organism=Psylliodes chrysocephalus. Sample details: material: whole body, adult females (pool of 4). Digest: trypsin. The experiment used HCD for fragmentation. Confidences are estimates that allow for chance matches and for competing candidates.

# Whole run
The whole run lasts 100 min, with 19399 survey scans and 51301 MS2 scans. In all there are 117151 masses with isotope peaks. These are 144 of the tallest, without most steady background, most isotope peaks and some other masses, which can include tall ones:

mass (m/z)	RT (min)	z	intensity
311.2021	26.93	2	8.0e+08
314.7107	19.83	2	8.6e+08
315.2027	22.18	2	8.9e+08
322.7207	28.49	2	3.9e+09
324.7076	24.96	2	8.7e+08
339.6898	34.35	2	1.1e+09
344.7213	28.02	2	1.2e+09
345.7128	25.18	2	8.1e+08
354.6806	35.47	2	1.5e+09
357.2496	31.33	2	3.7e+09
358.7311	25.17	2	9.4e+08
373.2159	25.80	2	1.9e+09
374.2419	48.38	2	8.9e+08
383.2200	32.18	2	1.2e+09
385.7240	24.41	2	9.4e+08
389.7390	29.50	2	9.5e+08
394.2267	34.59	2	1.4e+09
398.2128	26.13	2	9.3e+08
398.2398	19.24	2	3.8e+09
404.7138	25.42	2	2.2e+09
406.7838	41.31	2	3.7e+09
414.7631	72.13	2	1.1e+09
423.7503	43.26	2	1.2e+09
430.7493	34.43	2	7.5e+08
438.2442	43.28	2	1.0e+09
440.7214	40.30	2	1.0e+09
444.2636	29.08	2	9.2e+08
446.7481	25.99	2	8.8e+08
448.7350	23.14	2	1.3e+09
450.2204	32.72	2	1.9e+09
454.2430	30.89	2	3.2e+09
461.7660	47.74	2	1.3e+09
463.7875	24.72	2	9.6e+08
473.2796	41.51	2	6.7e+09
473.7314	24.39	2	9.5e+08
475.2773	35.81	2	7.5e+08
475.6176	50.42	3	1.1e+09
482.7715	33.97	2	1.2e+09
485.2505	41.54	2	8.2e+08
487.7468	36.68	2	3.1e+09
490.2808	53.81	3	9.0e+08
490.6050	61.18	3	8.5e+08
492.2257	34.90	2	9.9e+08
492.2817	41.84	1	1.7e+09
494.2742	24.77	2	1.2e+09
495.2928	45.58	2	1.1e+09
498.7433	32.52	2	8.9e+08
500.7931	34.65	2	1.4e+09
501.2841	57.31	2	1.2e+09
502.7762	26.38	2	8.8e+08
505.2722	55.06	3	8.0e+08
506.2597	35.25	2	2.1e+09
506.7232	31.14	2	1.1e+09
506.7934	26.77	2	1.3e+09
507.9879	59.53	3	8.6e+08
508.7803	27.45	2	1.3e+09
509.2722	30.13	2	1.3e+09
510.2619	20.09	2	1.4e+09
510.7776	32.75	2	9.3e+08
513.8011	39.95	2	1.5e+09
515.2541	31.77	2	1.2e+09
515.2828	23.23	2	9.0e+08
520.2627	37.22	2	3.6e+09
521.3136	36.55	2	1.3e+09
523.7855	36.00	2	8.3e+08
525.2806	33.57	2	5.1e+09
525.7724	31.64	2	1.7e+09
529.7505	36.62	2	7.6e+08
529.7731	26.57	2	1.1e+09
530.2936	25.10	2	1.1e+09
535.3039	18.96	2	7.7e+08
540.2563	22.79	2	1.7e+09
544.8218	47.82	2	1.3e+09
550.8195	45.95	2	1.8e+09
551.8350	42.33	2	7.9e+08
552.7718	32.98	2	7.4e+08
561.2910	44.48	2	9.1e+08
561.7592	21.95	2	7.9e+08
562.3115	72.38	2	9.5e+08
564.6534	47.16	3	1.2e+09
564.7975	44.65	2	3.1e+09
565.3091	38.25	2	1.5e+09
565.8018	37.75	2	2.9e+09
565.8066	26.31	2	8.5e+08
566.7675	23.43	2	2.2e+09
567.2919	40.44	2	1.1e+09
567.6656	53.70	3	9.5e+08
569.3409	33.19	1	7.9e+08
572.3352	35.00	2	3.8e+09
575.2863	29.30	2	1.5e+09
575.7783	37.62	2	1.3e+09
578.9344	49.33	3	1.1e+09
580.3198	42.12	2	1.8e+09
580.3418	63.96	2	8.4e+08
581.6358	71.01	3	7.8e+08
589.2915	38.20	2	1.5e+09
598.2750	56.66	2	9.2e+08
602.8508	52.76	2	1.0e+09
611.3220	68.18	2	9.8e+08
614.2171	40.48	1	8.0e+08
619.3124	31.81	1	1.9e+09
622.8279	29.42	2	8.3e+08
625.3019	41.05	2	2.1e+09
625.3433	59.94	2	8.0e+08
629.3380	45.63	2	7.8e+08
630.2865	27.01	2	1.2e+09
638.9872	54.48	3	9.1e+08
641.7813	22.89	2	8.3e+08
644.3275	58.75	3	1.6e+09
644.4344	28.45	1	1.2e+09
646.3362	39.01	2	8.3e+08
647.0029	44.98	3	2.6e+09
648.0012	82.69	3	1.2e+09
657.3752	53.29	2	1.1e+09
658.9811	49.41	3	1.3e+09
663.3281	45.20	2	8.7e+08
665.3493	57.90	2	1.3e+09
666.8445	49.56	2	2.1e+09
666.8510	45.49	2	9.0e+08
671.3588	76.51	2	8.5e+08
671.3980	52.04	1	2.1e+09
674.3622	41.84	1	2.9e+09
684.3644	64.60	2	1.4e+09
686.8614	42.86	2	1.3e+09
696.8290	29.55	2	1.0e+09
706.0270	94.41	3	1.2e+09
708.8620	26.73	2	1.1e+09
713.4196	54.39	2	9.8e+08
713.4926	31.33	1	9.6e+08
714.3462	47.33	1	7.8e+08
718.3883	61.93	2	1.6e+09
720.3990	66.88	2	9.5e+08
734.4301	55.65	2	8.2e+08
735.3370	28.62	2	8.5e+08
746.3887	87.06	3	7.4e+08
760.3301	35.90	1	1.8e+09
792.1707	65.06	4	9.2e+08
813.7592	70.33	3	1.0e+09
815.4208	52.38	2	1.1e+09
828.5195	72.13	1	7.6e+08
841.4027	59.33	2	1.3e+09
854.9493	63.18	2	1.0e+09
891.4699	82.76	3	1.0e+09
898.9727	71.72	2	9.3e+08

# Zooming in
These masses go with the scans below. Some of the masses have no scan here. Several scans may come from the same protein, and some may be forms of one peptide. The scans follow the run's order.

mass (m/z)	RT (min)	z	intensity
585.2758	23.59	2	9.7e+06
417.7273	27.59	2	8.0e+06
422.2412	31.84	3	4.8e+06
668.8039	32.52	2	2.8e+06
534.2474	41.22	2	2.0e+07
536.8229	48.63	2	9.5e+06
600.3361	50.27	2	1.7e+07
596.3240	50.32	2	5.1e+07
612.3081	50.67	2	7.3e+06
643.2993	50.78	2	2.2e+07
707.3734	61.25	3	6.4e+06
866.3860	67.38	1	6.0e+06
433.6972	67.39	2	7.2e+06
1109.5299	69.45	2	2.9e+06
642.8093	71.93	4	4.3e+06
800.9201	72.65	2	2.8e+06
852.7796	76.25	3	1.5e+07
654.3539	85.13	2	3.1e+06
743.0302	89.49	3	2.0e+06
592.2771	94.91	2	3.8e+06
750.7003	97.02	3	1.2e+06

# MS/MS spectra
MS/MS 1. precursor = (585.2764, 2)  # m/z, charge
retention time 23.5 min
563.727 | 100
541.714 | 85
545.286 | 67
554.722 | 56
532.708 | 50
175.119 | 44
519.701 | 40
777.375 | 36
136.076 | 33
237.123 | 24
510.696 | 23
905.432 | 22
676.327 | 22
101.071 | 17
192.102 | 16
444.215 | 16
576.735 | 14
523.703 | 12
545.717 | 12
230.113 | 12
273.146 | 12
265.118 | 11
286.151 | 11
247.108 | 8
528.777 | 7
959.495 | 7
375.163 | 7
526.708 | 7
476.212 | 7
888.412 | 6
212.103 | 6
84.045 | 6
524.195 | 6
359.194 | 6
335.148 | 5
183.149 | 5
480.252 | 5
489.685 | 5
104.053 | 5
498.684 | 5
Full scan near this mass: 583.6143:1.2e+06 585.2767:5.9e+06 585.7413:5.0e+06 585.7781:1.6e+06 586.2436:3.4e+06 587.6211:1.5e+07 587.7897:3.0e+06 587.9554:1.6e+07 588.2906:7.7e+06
Annotation:
175.119 → y1
335.148 → y2
545.286 → y4
273.146 → y4^2
676.327 → y5
777.375 → y6
905.432 → y7
265.118 → b2
888.412 → y7-17
444.215 → y7-18^2
247.108 → b2-18
375.163 → b3-18
476.212 → b4-18
237.123 → a2
84.045 → Q-17 immonium
101.071 → Q immonium
104.053 → M immonium
136.076 → Y immonium
Likeliest peptide: YTQTMPIC(+57.02)R - 99%
From: glutathione transferase (PSYICH_LOCUS2702, A0A9P0CK29)

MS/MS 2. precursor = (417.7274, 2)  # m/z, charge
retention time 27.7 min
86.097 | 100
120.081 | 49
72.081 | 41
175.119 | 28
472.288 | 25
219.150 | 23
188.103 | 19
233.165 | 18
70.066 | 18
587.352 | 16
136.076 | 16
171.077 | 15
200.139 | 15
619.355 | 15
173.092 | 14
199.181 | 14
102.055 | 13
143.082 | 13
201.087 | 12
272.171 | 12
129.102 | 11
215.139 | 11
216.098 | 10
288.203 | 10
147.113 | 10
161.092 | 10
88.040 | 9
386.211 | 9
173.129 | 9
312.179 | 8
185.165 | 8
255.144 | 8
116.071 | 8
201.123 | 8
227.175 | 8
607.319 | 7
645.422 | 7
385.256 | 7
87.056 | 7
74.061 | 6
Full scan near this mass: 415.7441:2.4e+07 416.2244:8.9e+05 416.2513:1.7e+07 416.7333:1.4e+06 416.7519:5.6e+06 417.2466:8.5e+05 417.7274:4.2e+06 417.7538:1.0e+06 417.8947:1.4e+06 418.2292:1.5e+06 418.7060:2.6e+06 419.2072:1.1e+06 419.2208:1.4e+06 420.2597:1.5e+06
Annotation:
175.119 → y1
272.171 → y2
385.256 → y3
472.288 → y4
619.355 → y5
216.098 → b2
255.144 → y2-17
87.056 → a1
188.103 → a2
173.129 → int(SL-28)
201.123 → int(SL)
70.066 → P immonium
74.061 → T immonium
86.097 → L/I immonium
120.081 → F immonium
Likeliest peptide: NTFSLPR - 85%
From: Cell surface glycoprotein 1 (PSYICH_LOCUS10863, A0A9P0D6J1)

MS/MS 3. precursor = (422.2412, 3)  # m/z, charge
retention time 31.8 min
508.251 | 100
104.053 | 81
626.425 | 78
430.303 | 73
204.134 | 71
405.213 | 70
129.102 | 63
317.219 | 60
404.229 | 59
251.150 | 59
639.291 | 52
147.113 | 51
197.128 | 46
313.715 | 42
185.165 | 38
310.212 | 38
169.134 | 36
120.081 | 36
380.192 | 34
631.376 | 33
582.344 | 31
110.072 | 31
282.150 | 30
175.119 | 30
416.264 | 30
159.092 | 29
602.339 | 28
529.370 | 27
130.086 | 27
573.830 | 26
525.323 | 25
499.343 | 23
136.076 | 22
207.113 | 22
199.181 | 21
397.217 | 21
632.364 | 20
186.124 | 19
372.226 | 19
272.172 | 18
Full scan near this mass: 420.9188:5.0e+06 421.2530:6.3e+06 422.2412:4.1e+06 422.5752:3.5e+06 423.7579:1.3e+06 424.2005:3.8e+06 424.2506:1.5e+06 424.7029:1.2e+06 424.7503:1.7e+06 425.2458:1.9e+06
Annotation:
147.113 → y1
204.134 → y2
317.219 → y3
430.303 → y4
529.370 → y5
626.425 → y6
313.715 → y6^2
251.150 → b2
380.192 → b3
508.251 → b4
639.291 → b5
129.102 → y1-18
130.086 → y1-17
186.124 → y2-18
169.134 → int(PV-28)
197.128 → int(PV)
310.212 → int(PVL)
104.053 → M immonium
110.072 → H immonium
Likeliest peptide: LHEQMPVLLGK - 99%
From: glutathione transferase (PSYICH_LOCUS2702, A0A9P0CK29)

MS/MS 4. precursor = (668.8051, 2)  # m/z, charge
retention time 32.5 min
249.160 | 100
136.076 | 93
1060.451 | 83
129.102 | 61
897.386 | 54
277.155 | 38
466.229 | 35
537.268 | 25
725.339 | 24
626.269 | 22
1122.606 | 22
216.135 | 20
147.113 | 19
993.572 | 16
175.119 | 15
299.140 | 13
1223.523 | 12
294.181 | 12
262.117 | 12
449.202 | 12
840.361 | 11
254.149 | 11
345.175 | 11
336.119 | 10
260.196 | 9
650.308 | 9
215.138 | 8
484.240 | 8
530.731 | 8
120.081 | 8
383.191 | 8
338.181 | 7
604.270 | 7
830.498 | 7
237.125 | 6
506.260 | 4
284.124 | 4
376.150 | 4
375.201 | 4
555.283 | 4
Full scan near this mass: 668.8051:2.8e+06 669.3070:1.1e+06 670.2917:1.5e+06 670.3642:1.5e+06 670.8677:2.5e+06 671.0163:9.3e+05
Annotation:
175.119 → y1
338.181 → y2
626.269 → y4
725.339 → y5
840.361 → y6
897.386 → y7
449.202 → y7^2
1060.451 → y8
530.731 → y8^2
1223.523 → y9
277.155 → b2
249.160 → a2
336.119 → int(YGD)
136.076 → Y immonium
Likeliest peptide: LYYGDVC(+57.02)QYR - 99%
From: Cell surface glycoprotein 1 (PSYICH_LOCUS10863, A0A9P0D6J1)

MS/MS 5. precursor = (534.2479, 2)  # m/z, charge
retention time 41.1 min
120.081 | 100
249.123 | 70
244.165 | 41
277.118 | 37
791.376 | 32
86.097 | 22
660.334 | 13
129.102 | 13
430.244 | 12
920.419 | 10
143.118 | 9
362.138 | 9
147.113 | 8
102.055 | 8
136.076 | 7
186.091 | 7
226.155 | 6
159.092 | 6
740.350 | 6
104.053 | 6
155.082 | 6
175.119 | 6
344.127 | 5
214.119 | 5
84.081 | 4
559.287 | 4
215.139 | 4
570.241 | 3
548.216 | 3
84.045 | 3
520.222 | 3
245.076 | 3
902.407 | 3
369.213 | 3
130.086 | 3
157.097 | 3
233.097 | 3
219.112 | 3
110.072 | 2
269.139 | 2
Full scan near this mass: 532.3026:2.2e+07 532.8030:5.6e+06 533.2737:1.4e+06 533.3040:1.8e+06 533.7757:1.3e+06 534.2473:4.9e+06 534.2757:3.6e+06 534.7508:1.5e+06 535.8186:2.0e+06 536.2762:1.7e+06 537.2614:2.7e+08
Annotation:
147.113 → y1
244.165 → y2
430.244 → y3
559.287 → y4
660.334 → y5
791.376 → y6
920.419 → y7
277.118 → b2
129.102 → y1-18
130.086 → y1-17
226.155 → y2-18
902.407 → y7-18
249.123 → a2
233.097 → int(MT)
344.127 → int(EMT-18)
362.138 → int(EMT)
548.216 → int(MTEW)
84.045 → E-18 immonium
84.081 → K-17 immonium
102.055 → E immonium
104.053 → M immonium
120.081 → F immonium
159.092 → W immonium
Likeliest peptide: FEMTEWPK - 99%
From: glutathione transferase (PSYICH_LOCUS2702, A0A9P0CK29)

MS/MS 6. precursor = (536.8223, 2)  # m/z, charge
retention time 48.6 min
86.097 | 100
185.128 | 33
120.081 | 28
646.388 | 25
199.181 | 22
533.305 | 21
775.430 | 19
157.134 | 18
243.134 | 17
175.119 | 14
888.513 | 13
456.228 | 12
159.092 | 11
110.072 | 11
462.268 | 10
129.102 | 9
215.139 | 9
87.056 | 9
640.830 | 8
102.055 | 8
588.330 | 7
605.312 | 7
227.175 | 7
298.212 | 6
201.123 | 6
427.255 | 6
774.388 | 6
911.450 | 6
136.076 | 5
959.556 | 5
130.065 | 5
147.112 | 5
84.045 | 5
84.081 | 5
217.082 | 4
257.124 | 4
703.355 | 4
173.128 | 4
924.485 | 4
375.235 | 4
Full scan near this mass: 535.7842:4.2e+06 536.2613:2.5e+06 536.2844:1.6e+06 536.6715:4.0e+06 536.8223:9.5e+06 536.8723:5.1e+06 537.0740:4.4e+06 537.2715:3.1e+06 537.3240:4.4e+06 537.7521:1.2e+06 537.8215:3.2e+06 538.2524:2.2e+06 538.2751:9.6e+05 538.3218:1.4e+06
Annotation:
175.119 → y1
375.235 → y3
646.388 → y6
959.556 → y9
243.134 → b2
427.255 → b4
215.139 → a2
84.045 → E-18 immonium
86.097 → L/I immonium
102.055 → E immonium
Likeliest peptide: LEALGTLSIR - 70%
From: Vacuolar protein sorting-associated protein 33B (PSYICH_LOCUS1142, A0A9P0CGF0), if the peptide is right

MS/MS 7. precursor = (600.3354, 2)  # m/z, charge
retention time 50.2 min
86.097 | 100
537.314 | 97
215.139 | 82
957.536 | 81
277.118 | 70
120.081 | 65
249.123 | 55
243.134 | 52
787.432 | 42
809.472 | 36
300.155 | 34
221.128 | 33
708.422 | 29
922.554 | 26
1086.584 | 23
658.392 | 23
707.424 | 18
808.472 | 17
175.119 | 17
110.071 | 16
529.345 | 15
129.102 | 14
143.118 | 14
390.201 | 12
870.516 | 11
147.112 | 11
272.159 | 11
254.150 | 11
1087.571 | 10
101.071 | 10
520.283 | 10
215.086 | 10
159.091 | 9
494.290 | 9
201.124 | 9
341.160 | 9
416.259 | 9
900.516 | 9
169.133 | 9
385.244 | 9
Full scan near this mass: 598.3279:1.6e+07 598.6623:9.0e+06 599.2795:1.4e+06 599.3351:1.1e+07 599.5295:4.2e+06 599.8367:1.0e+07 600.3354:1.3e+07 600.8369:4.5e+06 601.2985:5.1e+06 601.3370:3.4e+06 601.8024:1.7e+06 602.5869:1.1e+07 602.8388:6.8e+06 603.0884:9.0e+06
Annotation:
175.119 → y1
416.259 → y3
529.345 → y4
658.392 → y5
787.432 → y6
900.516 → y7
957.536 → y8
1086.584 → y9
243.134 → b2
300.155 → b3
215.139 → a2
272.159 → a3
86.097 → L/I immonium
101.071 → Q immonium
Likeliest peptide: IEGLEELQLR - 99%
From: Uncharacterized protein (PSYICH_LOCUS2259, A0A9P0CAL1)

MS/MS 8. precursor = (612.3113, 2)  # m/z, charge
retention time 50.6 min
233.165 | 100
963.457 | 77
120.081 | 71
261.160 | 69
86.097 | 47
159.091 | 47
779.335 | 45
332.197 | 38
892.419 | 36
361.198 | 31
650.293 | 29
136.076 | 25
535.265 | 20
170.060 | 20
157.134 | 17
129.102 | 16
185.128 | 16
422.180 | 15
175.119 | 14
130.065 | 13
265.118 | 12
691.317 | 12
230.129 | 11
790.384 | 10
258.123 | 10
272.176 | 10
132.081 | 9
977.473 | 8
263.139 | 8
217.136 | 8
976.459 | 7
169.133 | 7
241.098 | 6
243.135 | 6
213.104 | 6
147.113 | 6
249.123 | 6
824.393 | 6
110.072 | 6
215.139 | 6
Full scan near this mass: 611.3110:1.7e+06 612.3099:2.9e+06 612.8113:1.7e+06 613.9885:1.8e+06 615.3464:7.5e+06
Annotation:
175.119 → y1
422.180 → y3
535.265 → y4
650.293 → y5
779.335 → y6
892.419 → y7
963.457 → y8
261.160 → b2
332.197 → b3
233.165 → a2
157.134 → int(LA-28)
185.128 → int(LA)
215.139 → int(LE-28)
243.135 → int(LE)
86.097 → L/I immonium
120.081 → F immonium
Likeliest peptide: FLALEDISC(+57.02)R - 99%
From: Nuclear protein localization protein 4 homolog (PSYICH_LOCUS10358, A0A9P0GGH8)

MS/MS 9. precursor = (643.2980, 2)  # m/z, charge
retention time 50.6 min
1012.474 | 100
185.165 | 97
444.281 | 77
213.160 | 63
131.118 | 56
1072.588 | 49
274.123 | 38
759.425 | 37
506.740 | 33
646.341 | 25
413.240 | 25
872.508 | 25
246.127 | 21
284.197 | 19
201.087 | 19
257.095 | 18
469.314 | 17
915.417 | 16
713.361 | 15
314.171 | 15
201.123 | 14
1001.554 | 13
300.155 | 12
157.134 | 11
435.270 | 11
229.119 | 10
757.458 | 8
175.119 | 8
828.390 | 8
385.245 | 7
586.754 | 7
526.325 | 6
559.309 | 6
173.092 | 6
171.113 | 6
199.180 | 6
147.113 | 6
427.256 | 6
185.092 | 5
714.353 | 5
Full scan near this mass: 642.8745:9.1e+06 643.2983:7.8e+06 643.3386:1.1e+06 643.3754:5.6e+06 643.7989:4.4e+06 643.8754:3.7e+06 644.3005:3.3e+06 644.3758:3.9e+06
Annotation:
175.119 → y1
435.270 → y3
713.361 → y5
828.390 → y6
915.417 → y7
1012.474 → y8
506.740 → y8^2
586.754 → y9^2
274.123 → b2
246.127 → a2
Likeliest peptide: LC(+57.02)PSDYDLFR - 99%
From: Multiple inositol polyphosphate phosphatase 1 (PSYICH_LOCUS9251, A0A9P0CY99)

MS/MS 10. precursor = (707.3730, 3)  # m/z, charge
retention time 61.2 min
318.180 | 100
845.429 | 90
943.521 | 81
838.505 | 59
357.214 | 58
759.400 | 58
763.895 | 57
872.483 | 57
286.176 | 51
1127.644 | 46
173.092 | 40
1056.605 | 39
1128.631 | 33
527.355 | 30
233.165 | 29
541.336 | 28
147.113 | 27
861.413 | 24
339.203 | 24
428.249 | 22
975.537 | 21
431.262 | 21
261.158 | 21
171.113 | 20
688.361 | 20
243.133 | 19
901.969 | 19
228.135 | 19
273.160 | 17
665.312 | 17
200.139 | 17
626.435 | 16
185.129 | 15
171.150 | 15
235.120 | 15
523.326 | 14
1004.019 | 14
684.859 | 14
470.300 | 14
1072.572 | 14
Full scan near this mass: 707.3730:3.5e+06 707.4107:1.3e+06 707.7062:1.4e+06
Annotation:
147.113 → y1
527.355 → y5
838.505 → y8
684.859 → y12^2
763.895 → y14^2
845.429 → y15^2
901.969 → y16^2
1004.019 → y18^2
171.113 → b2
318.180 → b3
431.262 → b4
Likeliest peptide: IGFLYGTYETHPDVPLGIK - 99%
From: Nuclear protein localization protein 4 homolog (PSYICH_LOCUS10358, A0A9P0GGH8)

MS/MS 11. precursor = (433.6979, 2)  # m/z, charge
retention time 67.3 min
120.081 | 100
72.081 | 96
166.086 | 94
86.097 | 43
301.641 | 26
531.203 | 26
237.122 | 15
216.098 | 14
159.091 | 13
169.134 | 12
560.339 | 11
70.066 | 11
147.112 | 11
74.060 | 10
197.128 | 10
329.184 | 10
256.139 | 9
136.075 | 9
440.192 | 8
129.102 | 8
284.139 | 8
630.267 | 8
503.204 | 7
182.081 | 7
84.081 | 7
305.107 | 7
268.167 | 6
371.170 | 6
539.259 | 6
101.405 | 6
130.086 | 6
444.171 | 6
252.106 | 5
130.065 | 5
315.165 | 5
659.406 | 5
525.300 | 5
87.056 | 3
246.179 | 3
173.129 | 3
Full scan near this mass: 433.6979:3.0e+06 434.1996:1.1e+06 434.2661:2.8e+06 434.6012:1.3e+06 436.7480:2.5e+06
Annotation:
166.086 → y1
237.122 → y2
371.170 → b3
531.203 → b4
630.267 → b5
503.204 → a4
284.139 → int(PW)
444.171 → int(PWC(+57.02))
70.066 → P immonium
72.081 → V immonium
120.081 → F immonium
159.091 → W immonium
Likeliest peptide: SPWC(+57.02)VAF - 90%
From: Multiple inositol polyphosphate phosphatase 1 (PSYICH_LOCUS9251, A0A9P0CY99)

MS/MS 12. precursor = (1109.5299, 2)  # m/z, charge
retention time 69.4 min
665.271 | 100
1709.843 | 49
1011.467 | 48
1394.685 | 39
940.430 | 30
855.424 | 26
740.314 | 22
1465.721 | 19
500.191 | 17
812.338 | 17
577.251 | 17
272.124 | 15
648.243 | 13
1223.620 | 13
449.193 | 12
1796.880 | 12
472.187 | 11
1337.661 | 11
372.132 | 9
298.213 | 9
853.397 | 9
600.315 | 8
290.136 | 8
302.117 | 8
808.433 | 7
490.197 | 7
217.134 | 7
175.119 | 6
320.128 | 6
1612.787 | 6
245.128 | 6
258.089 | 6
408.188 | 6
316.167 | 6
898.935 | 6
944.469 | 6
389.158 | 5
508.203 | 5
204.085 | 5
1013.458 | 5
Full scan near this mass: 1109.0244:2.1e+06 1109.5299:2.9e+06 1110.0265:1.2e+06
Annotation:
175.119 → y1
449.193 → y3
577.251 → y4
740.314 → y5
853.397 → y6
940.430 → y7
1011.467 → y8
1223.620 → y10
1337.661 → y11
1394.685 → y12
1465.721 → y13
1612.787 → y14
1709.843 → y15
855.424 → y15^2
1796.880 → y16
898.935 → y16^2
290.136 → b3
508.203 → b5
272.124 → b3-18
490.197 → b5-18
217.134 → int(PF-28)
245.128 → int(PF)
302.117 → int(STM-18)
316.167 → int(PFA)
320.128 → int(STM)
600.315 → int(PFAGNL)
Likeliest peptide: TSTMSPFAGNLVASLYQC(+57.02)NR with an M+1 precursor - 99%
From: Multiple inositol polyphosphate phosphatase 1 (PSYICH_LOCUS9251, A0A9P0CY99)

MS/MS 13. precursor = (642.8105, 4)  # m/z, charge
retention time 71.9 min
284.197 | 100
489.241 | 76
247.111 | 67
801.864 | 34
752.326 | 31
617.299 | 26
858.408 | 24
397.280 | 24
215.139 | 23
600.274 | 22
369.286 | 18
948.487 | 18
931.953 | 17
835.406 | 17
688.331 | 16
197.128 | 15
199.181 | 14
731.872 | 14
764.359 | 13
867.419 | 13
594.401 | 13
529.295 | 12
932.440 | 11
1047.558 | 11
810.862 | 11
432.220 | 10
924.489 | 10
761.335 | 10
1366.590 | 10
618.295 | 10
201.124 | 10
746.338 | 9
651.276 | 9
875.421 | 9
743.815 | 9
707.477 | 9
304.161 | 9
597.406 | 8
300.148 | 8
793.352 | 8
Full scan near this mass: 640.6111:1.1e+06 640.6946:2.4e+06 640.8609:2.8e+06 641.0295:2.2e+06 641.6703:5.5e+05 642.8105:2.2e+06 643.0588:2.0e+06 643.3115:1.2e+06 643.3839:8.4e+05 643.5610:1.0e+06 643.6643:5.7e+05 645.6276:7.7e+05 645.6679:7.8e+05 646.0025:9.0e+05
Annotation:
304.161 → y2
432.220 → y3
489.241 → y4
617.299 → y5
688.331 → y6
835.406 → y7
948.487 → y8
1047.558 → y9
761.335 → b13^2
810.862 → b14^2
867.419 → b15^2
600.274 → y5-17
300.148 → y5-18^2
651.276 → b6-18
764.359 → b7-18
1366.590 → b12-18
752.326 → b13-18^2
801.864 → b14-18^2
858.408 → b15-18^2
215.139 → a2
201.124 → int(LS)
Likeliest peptide: ELSDHSIENDIMHVIFAQGQER - 90%
From: Cell surface glycoprotein 1 (PSYICH_LOCUS10863, A0A9P0D6J1)

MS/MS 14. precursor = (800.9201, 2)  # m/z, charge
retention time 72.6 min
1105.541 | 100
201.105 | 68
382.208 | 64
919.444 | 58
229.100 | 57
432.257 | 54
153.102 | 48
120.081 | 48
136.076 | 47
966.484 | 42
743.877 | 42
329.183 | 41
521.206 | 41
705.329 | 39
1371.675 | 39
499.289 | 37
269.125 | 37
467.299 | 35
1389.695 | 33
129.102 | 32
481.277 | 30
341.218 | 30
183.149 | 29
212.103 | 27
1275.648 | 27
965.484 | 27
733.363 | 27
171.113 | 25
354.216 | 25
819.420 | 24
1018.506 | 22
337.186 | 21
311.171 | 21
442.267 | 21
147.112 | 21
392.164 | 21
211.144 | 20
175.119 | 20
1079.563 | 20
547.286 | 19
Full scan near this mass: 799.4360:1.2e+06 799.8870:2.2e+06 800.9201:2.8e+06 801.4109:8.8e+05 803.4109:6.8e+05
Annotation:
175.119 → y1
432.257 → y4
547.286 → y5
733.363 → y6
919.444 → y7
1018.506 → y8
1105.541 → y9
1275.648 → y11
1389.695 → y12
743.877 → y13^2
211.144 → b2
382.208 → b4
1371.675 → y12-18
183.149 → a2
354.216 → a4
269.125 → int(PNG)
Likeliest peptide: LPNGISVWWDGISR with an M+1 precursor - 99%
From: Hemocytin (PSYICH_LOCUS1148, A0A9P0CE68)

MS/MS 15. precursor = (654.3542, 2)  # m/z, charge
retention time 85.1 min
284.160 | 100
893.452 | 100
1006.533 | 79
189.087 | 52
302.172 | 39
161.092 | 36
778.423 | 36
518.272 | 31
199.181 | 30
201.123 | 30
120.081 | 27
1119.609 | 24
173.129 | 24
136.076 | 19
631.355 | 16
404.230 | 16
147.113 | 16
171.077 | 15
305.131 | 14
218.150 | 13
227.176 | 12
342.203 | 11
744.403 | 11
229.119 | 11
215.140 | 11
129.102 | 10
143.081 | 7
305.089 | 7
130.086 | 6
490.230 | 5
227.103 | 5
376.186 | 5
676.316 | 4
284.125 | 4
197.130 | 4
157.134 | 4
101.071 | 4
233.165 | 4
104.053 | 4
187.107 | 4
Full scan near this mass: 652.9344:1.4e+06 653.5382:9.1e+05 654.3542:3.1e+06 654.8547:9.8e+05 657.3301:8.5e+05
Annotation:
147.113 → y1
218.150 → y2
404.230 → y3
518.272 → y4
631.355 → y5
778.423 → y6
893.452 → y7
1006.533 → y8
1119.609 → y9
189.087 → b2
302.172 → b3
129.102 → y1-18
130.086 → y1-17
201.123 → y2-17
171.077 → b2-18
284.160 → b3-18
161.092 → a2
199.181 → int(LL-28)
227.176 → int(LL)
229.119 → int(LD)
342.203 → int(LLD)
376.186 → int(LDF)
490.230 → int(DFLN)
120.081 → F immonium
Likeliest peptide: TSLLDFLNWAK - 99%
From: Uncharacterized protein (PSYICH_LOCUS13177, A0A9P0D7Z6)

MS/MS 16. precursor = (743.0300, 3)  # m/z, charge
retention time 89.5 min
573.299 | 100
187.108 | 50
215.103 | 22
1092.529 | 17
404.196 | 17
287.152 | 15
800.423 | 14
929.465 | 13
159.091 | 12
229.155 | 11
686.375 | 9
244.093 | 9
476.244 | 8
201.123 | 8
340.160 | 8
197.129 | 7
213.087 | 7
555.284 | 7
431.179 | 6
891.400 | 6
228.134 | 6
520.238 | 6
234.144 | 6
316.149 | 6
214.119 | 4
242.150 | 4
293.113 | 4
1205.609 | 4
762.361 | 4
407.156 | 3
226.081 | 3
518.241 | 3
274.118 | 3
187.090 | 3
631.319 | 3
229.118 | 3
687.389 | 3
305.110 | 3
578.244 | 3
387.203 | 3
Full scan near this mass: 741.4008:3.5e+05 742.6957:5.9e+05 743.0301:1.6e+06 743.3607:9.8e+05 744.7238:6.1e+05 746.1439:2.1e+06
Annotation:
234.144 → y2
476.244 → y5
573.299 → y6
287.152 → y6^2
686.375 → y7
800.423 → y8
929.465 → y9
1092.529 → y10
1205.609 → y11
215.103 → b2
316.149 → b3
431.179 → b4
578.244 → b5
555.284 → y6-18
187.108 → a2
201.123 → int(VT)
226.081 → int(EN-18)
228.134 → int(NL)
244.093 → int(EN)
274.118 → int(SW)
293.113 → int(YE)
340.160 → int(PGGQ)
387.203 → int(LSW)
407.156 → int(YEN)
520.238 → int(LYEN)
159.091 → W immonium
Likeliest peptide: DVTDFGLSWLYENLPGGQSK with an M+1 precursor - 99%
From: Hemocytin (PSYICH_LOCUS1148, A0A9P0CE68)

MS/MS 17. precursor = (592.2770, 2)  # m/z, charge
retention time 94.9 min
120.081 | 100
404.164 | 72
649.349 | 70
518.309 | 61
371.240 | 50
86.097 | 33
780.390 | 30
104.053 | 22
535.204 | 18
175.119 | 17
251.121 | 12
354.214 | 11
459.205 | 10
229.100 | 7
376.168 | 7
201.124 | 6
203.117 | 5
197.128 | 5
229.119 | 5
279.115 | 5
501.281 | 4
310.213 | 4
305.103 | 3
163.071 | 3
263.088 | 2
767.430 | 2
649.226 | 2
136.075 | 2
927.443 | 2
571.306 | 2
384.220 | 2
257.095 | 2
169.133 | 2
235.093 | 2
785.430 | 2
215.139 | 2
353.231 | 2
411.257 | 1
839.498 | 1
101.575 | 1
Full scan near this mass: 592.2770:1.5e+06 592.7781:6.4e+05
Annotation:
175.119 → y1
371.240 → y3
518.309 → y4
649.349 → y5
780.390 → y6
257.095 → b2
404.164 → b3
535.204 → b4
353.231 → y3-18
354.214 → y3-17
501.281 → y4-17
229.100 → a2
376.168 → a3
169.133 → int(PV-28)
197.128 → int(PV)
235.093 → int(MM-28)
251.121 → int(FM-28)
263.088 → int(MM)
279.115 → int(FM)
86.097 → L/I immonium
104.053 → M immonium
120.081 → F immonium
Likeliest peptide: C(+39.99)LFMMFPVR - 75%
From: Cell surface glycoprotein 1 (PSYICH_LOCUS10863, A0A9P0D6J1), if the peptide is right

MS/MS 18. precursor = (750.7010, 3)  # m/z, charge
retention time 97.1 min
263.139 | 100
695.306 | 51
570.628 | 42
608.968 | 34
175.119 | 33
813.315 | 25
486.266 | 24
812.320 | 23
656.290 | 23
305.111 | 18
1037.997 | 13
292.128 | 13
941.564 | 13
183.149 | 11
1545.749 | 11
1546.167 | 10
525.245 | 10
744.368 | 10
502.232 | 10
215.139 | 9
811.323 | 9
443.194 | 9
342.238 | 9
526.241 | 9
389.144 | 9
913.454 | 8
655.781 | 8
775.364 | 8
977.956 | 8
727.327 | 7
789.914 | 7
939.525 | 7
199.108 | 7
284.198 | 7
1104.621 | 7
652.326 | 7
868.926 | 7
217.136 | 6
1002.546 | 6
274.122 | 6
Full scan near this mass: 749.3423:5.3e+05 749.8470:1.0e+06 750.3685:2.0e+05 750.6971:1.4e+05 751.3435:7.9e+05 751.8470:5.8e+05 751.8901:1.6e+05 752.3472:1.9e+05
Annotation: no assignments
Likeliest peptide: none found

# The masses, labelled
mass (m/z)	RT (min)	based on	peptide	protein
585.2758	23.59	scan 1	YTQTMPIC(+57.02)R	glutathione transferase (A0A9P0CK29)
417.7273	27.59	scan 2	NTFSLPR	Cell surface glycoprotein 1 (A0A9P0D6J1)
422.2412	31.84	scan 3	LHEQMPVLLGK	glutathione transferase (A0A9P0CK29)
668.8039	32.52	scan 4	LYYGDVC(+57.02)QYR	Cell surface glycoprotein 1 (A0A9P0D6J1)
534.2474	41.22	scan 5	FEMTEWPK	glutathione transferase (A0A9P0CK29)
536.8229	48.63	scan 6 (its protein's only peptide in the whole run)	LEALGTLSIR (uncertain)	Vacuolar protein sorting-associated protein 33B (A0A9P0CGF0), if the peptide is right (rests on one peptide)
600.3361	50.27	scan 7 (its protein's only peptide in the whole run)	IEGLEELQLR	Uncharacterized protein (A0A9P0CAL1) (rests on one peptide)
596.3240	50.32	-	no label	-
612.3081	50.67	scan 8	FLALEDISC(+57.02)R	Nuclear protein localization protein 4 homolog (A0A9P0GGH8)
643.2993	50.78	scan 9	LC(+57.02)PSDYDLFR	Multiple inositol polyphosphate phosphatase 1 (A0A9P0CY99)
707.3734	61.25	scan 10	IGFLYGTYETHPDVPLGIK	Nuclear protein localization protein 4 homolog (A0A9P0GGH8)
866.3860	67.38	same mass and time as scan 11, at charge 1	SPWC(+57.02)VAF	Multiple inositol polyphosphate phosphatase 1 (A0A9P0CY99)
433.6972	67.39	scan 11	SPWC(+57.02)VAF	Multiple inositol polyphosphate phosphatase 1 (A0A9P0CY99)
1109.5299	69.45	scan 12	TSTMSPFAGNLVASLYQC(+57.02)NR with an M+1 precursor	Multiple inositol polyphosphate phosphatase 1 (A0A9P0CY99)
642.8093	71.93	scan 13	ELSDHSIENDIMHVIFAQGQER	Cell surface glycoprotein 1 (A0A9P0D6J1)
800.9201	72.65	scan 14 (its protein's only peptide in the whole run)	LPNGISVWWDGISR with an M+1 precursor	Hemocytin (A0A9P0CE68) (rests on one peptide)
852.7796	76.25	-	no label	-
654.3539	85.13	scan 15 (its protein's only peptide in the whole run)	TSLLDFLNWAK	Uncharacterized protein (A0A9P0D7Z6) (rests on one peptide)
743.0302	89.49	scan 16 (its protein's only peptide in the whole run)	DVTDFGLSWLYENLPGGQSK with an M+1 precursor	Hemocytin (A0A9P0CE68) (rests on one peptide)
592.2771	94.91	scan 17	C(+39.99)LFMMFPVR (uncertain)	Cell surface glycoprotein 1 (A0A9P0D6J1), if the peptide is right
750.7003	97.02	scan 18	no label	-

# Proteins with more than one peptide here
- Scans 1, 3 and 5: 3 peptides of glutathione transferase (PSYICH_LOCUS2702, A0A9P0CK29). These scans cover residues 35-42, 62-70 and 123-133 of its 215 residues.
- Scans 2, 4 and 13: 3 peptides of Cell surface glycoprotein 1 (PSYICH_LOCUS10863, A0A9P0D6J1). These scans cover residues 182-191, 659-680 and 1209-1215 of its 1257 residues. Scan 17 may belong here too.
- Scans 8 and 10: 2 peptides of Nuclear protein localization protein 4 homolog (PSYICH_LOCUS10358, A0A9P0GGH8). These scans cover residues 197-206 and 266-284 of its 633 residues.
- Scans 9, 11 and 12: 3 peptides of Multiple inositol polyphosphate phosphatase 1 (PSYICH_LOCUS9251, A0A9P0CY99). These scans cover residues 290-299, 469-475 and 571-590 of its 664 residues.
- Scans 14 and 16: 2 peptides of Hemocytin (PSYICH_LOCUS1148, A0A9P0CE68). These scans cover residues 921-934 and 3602-3621 of its 4436 residues.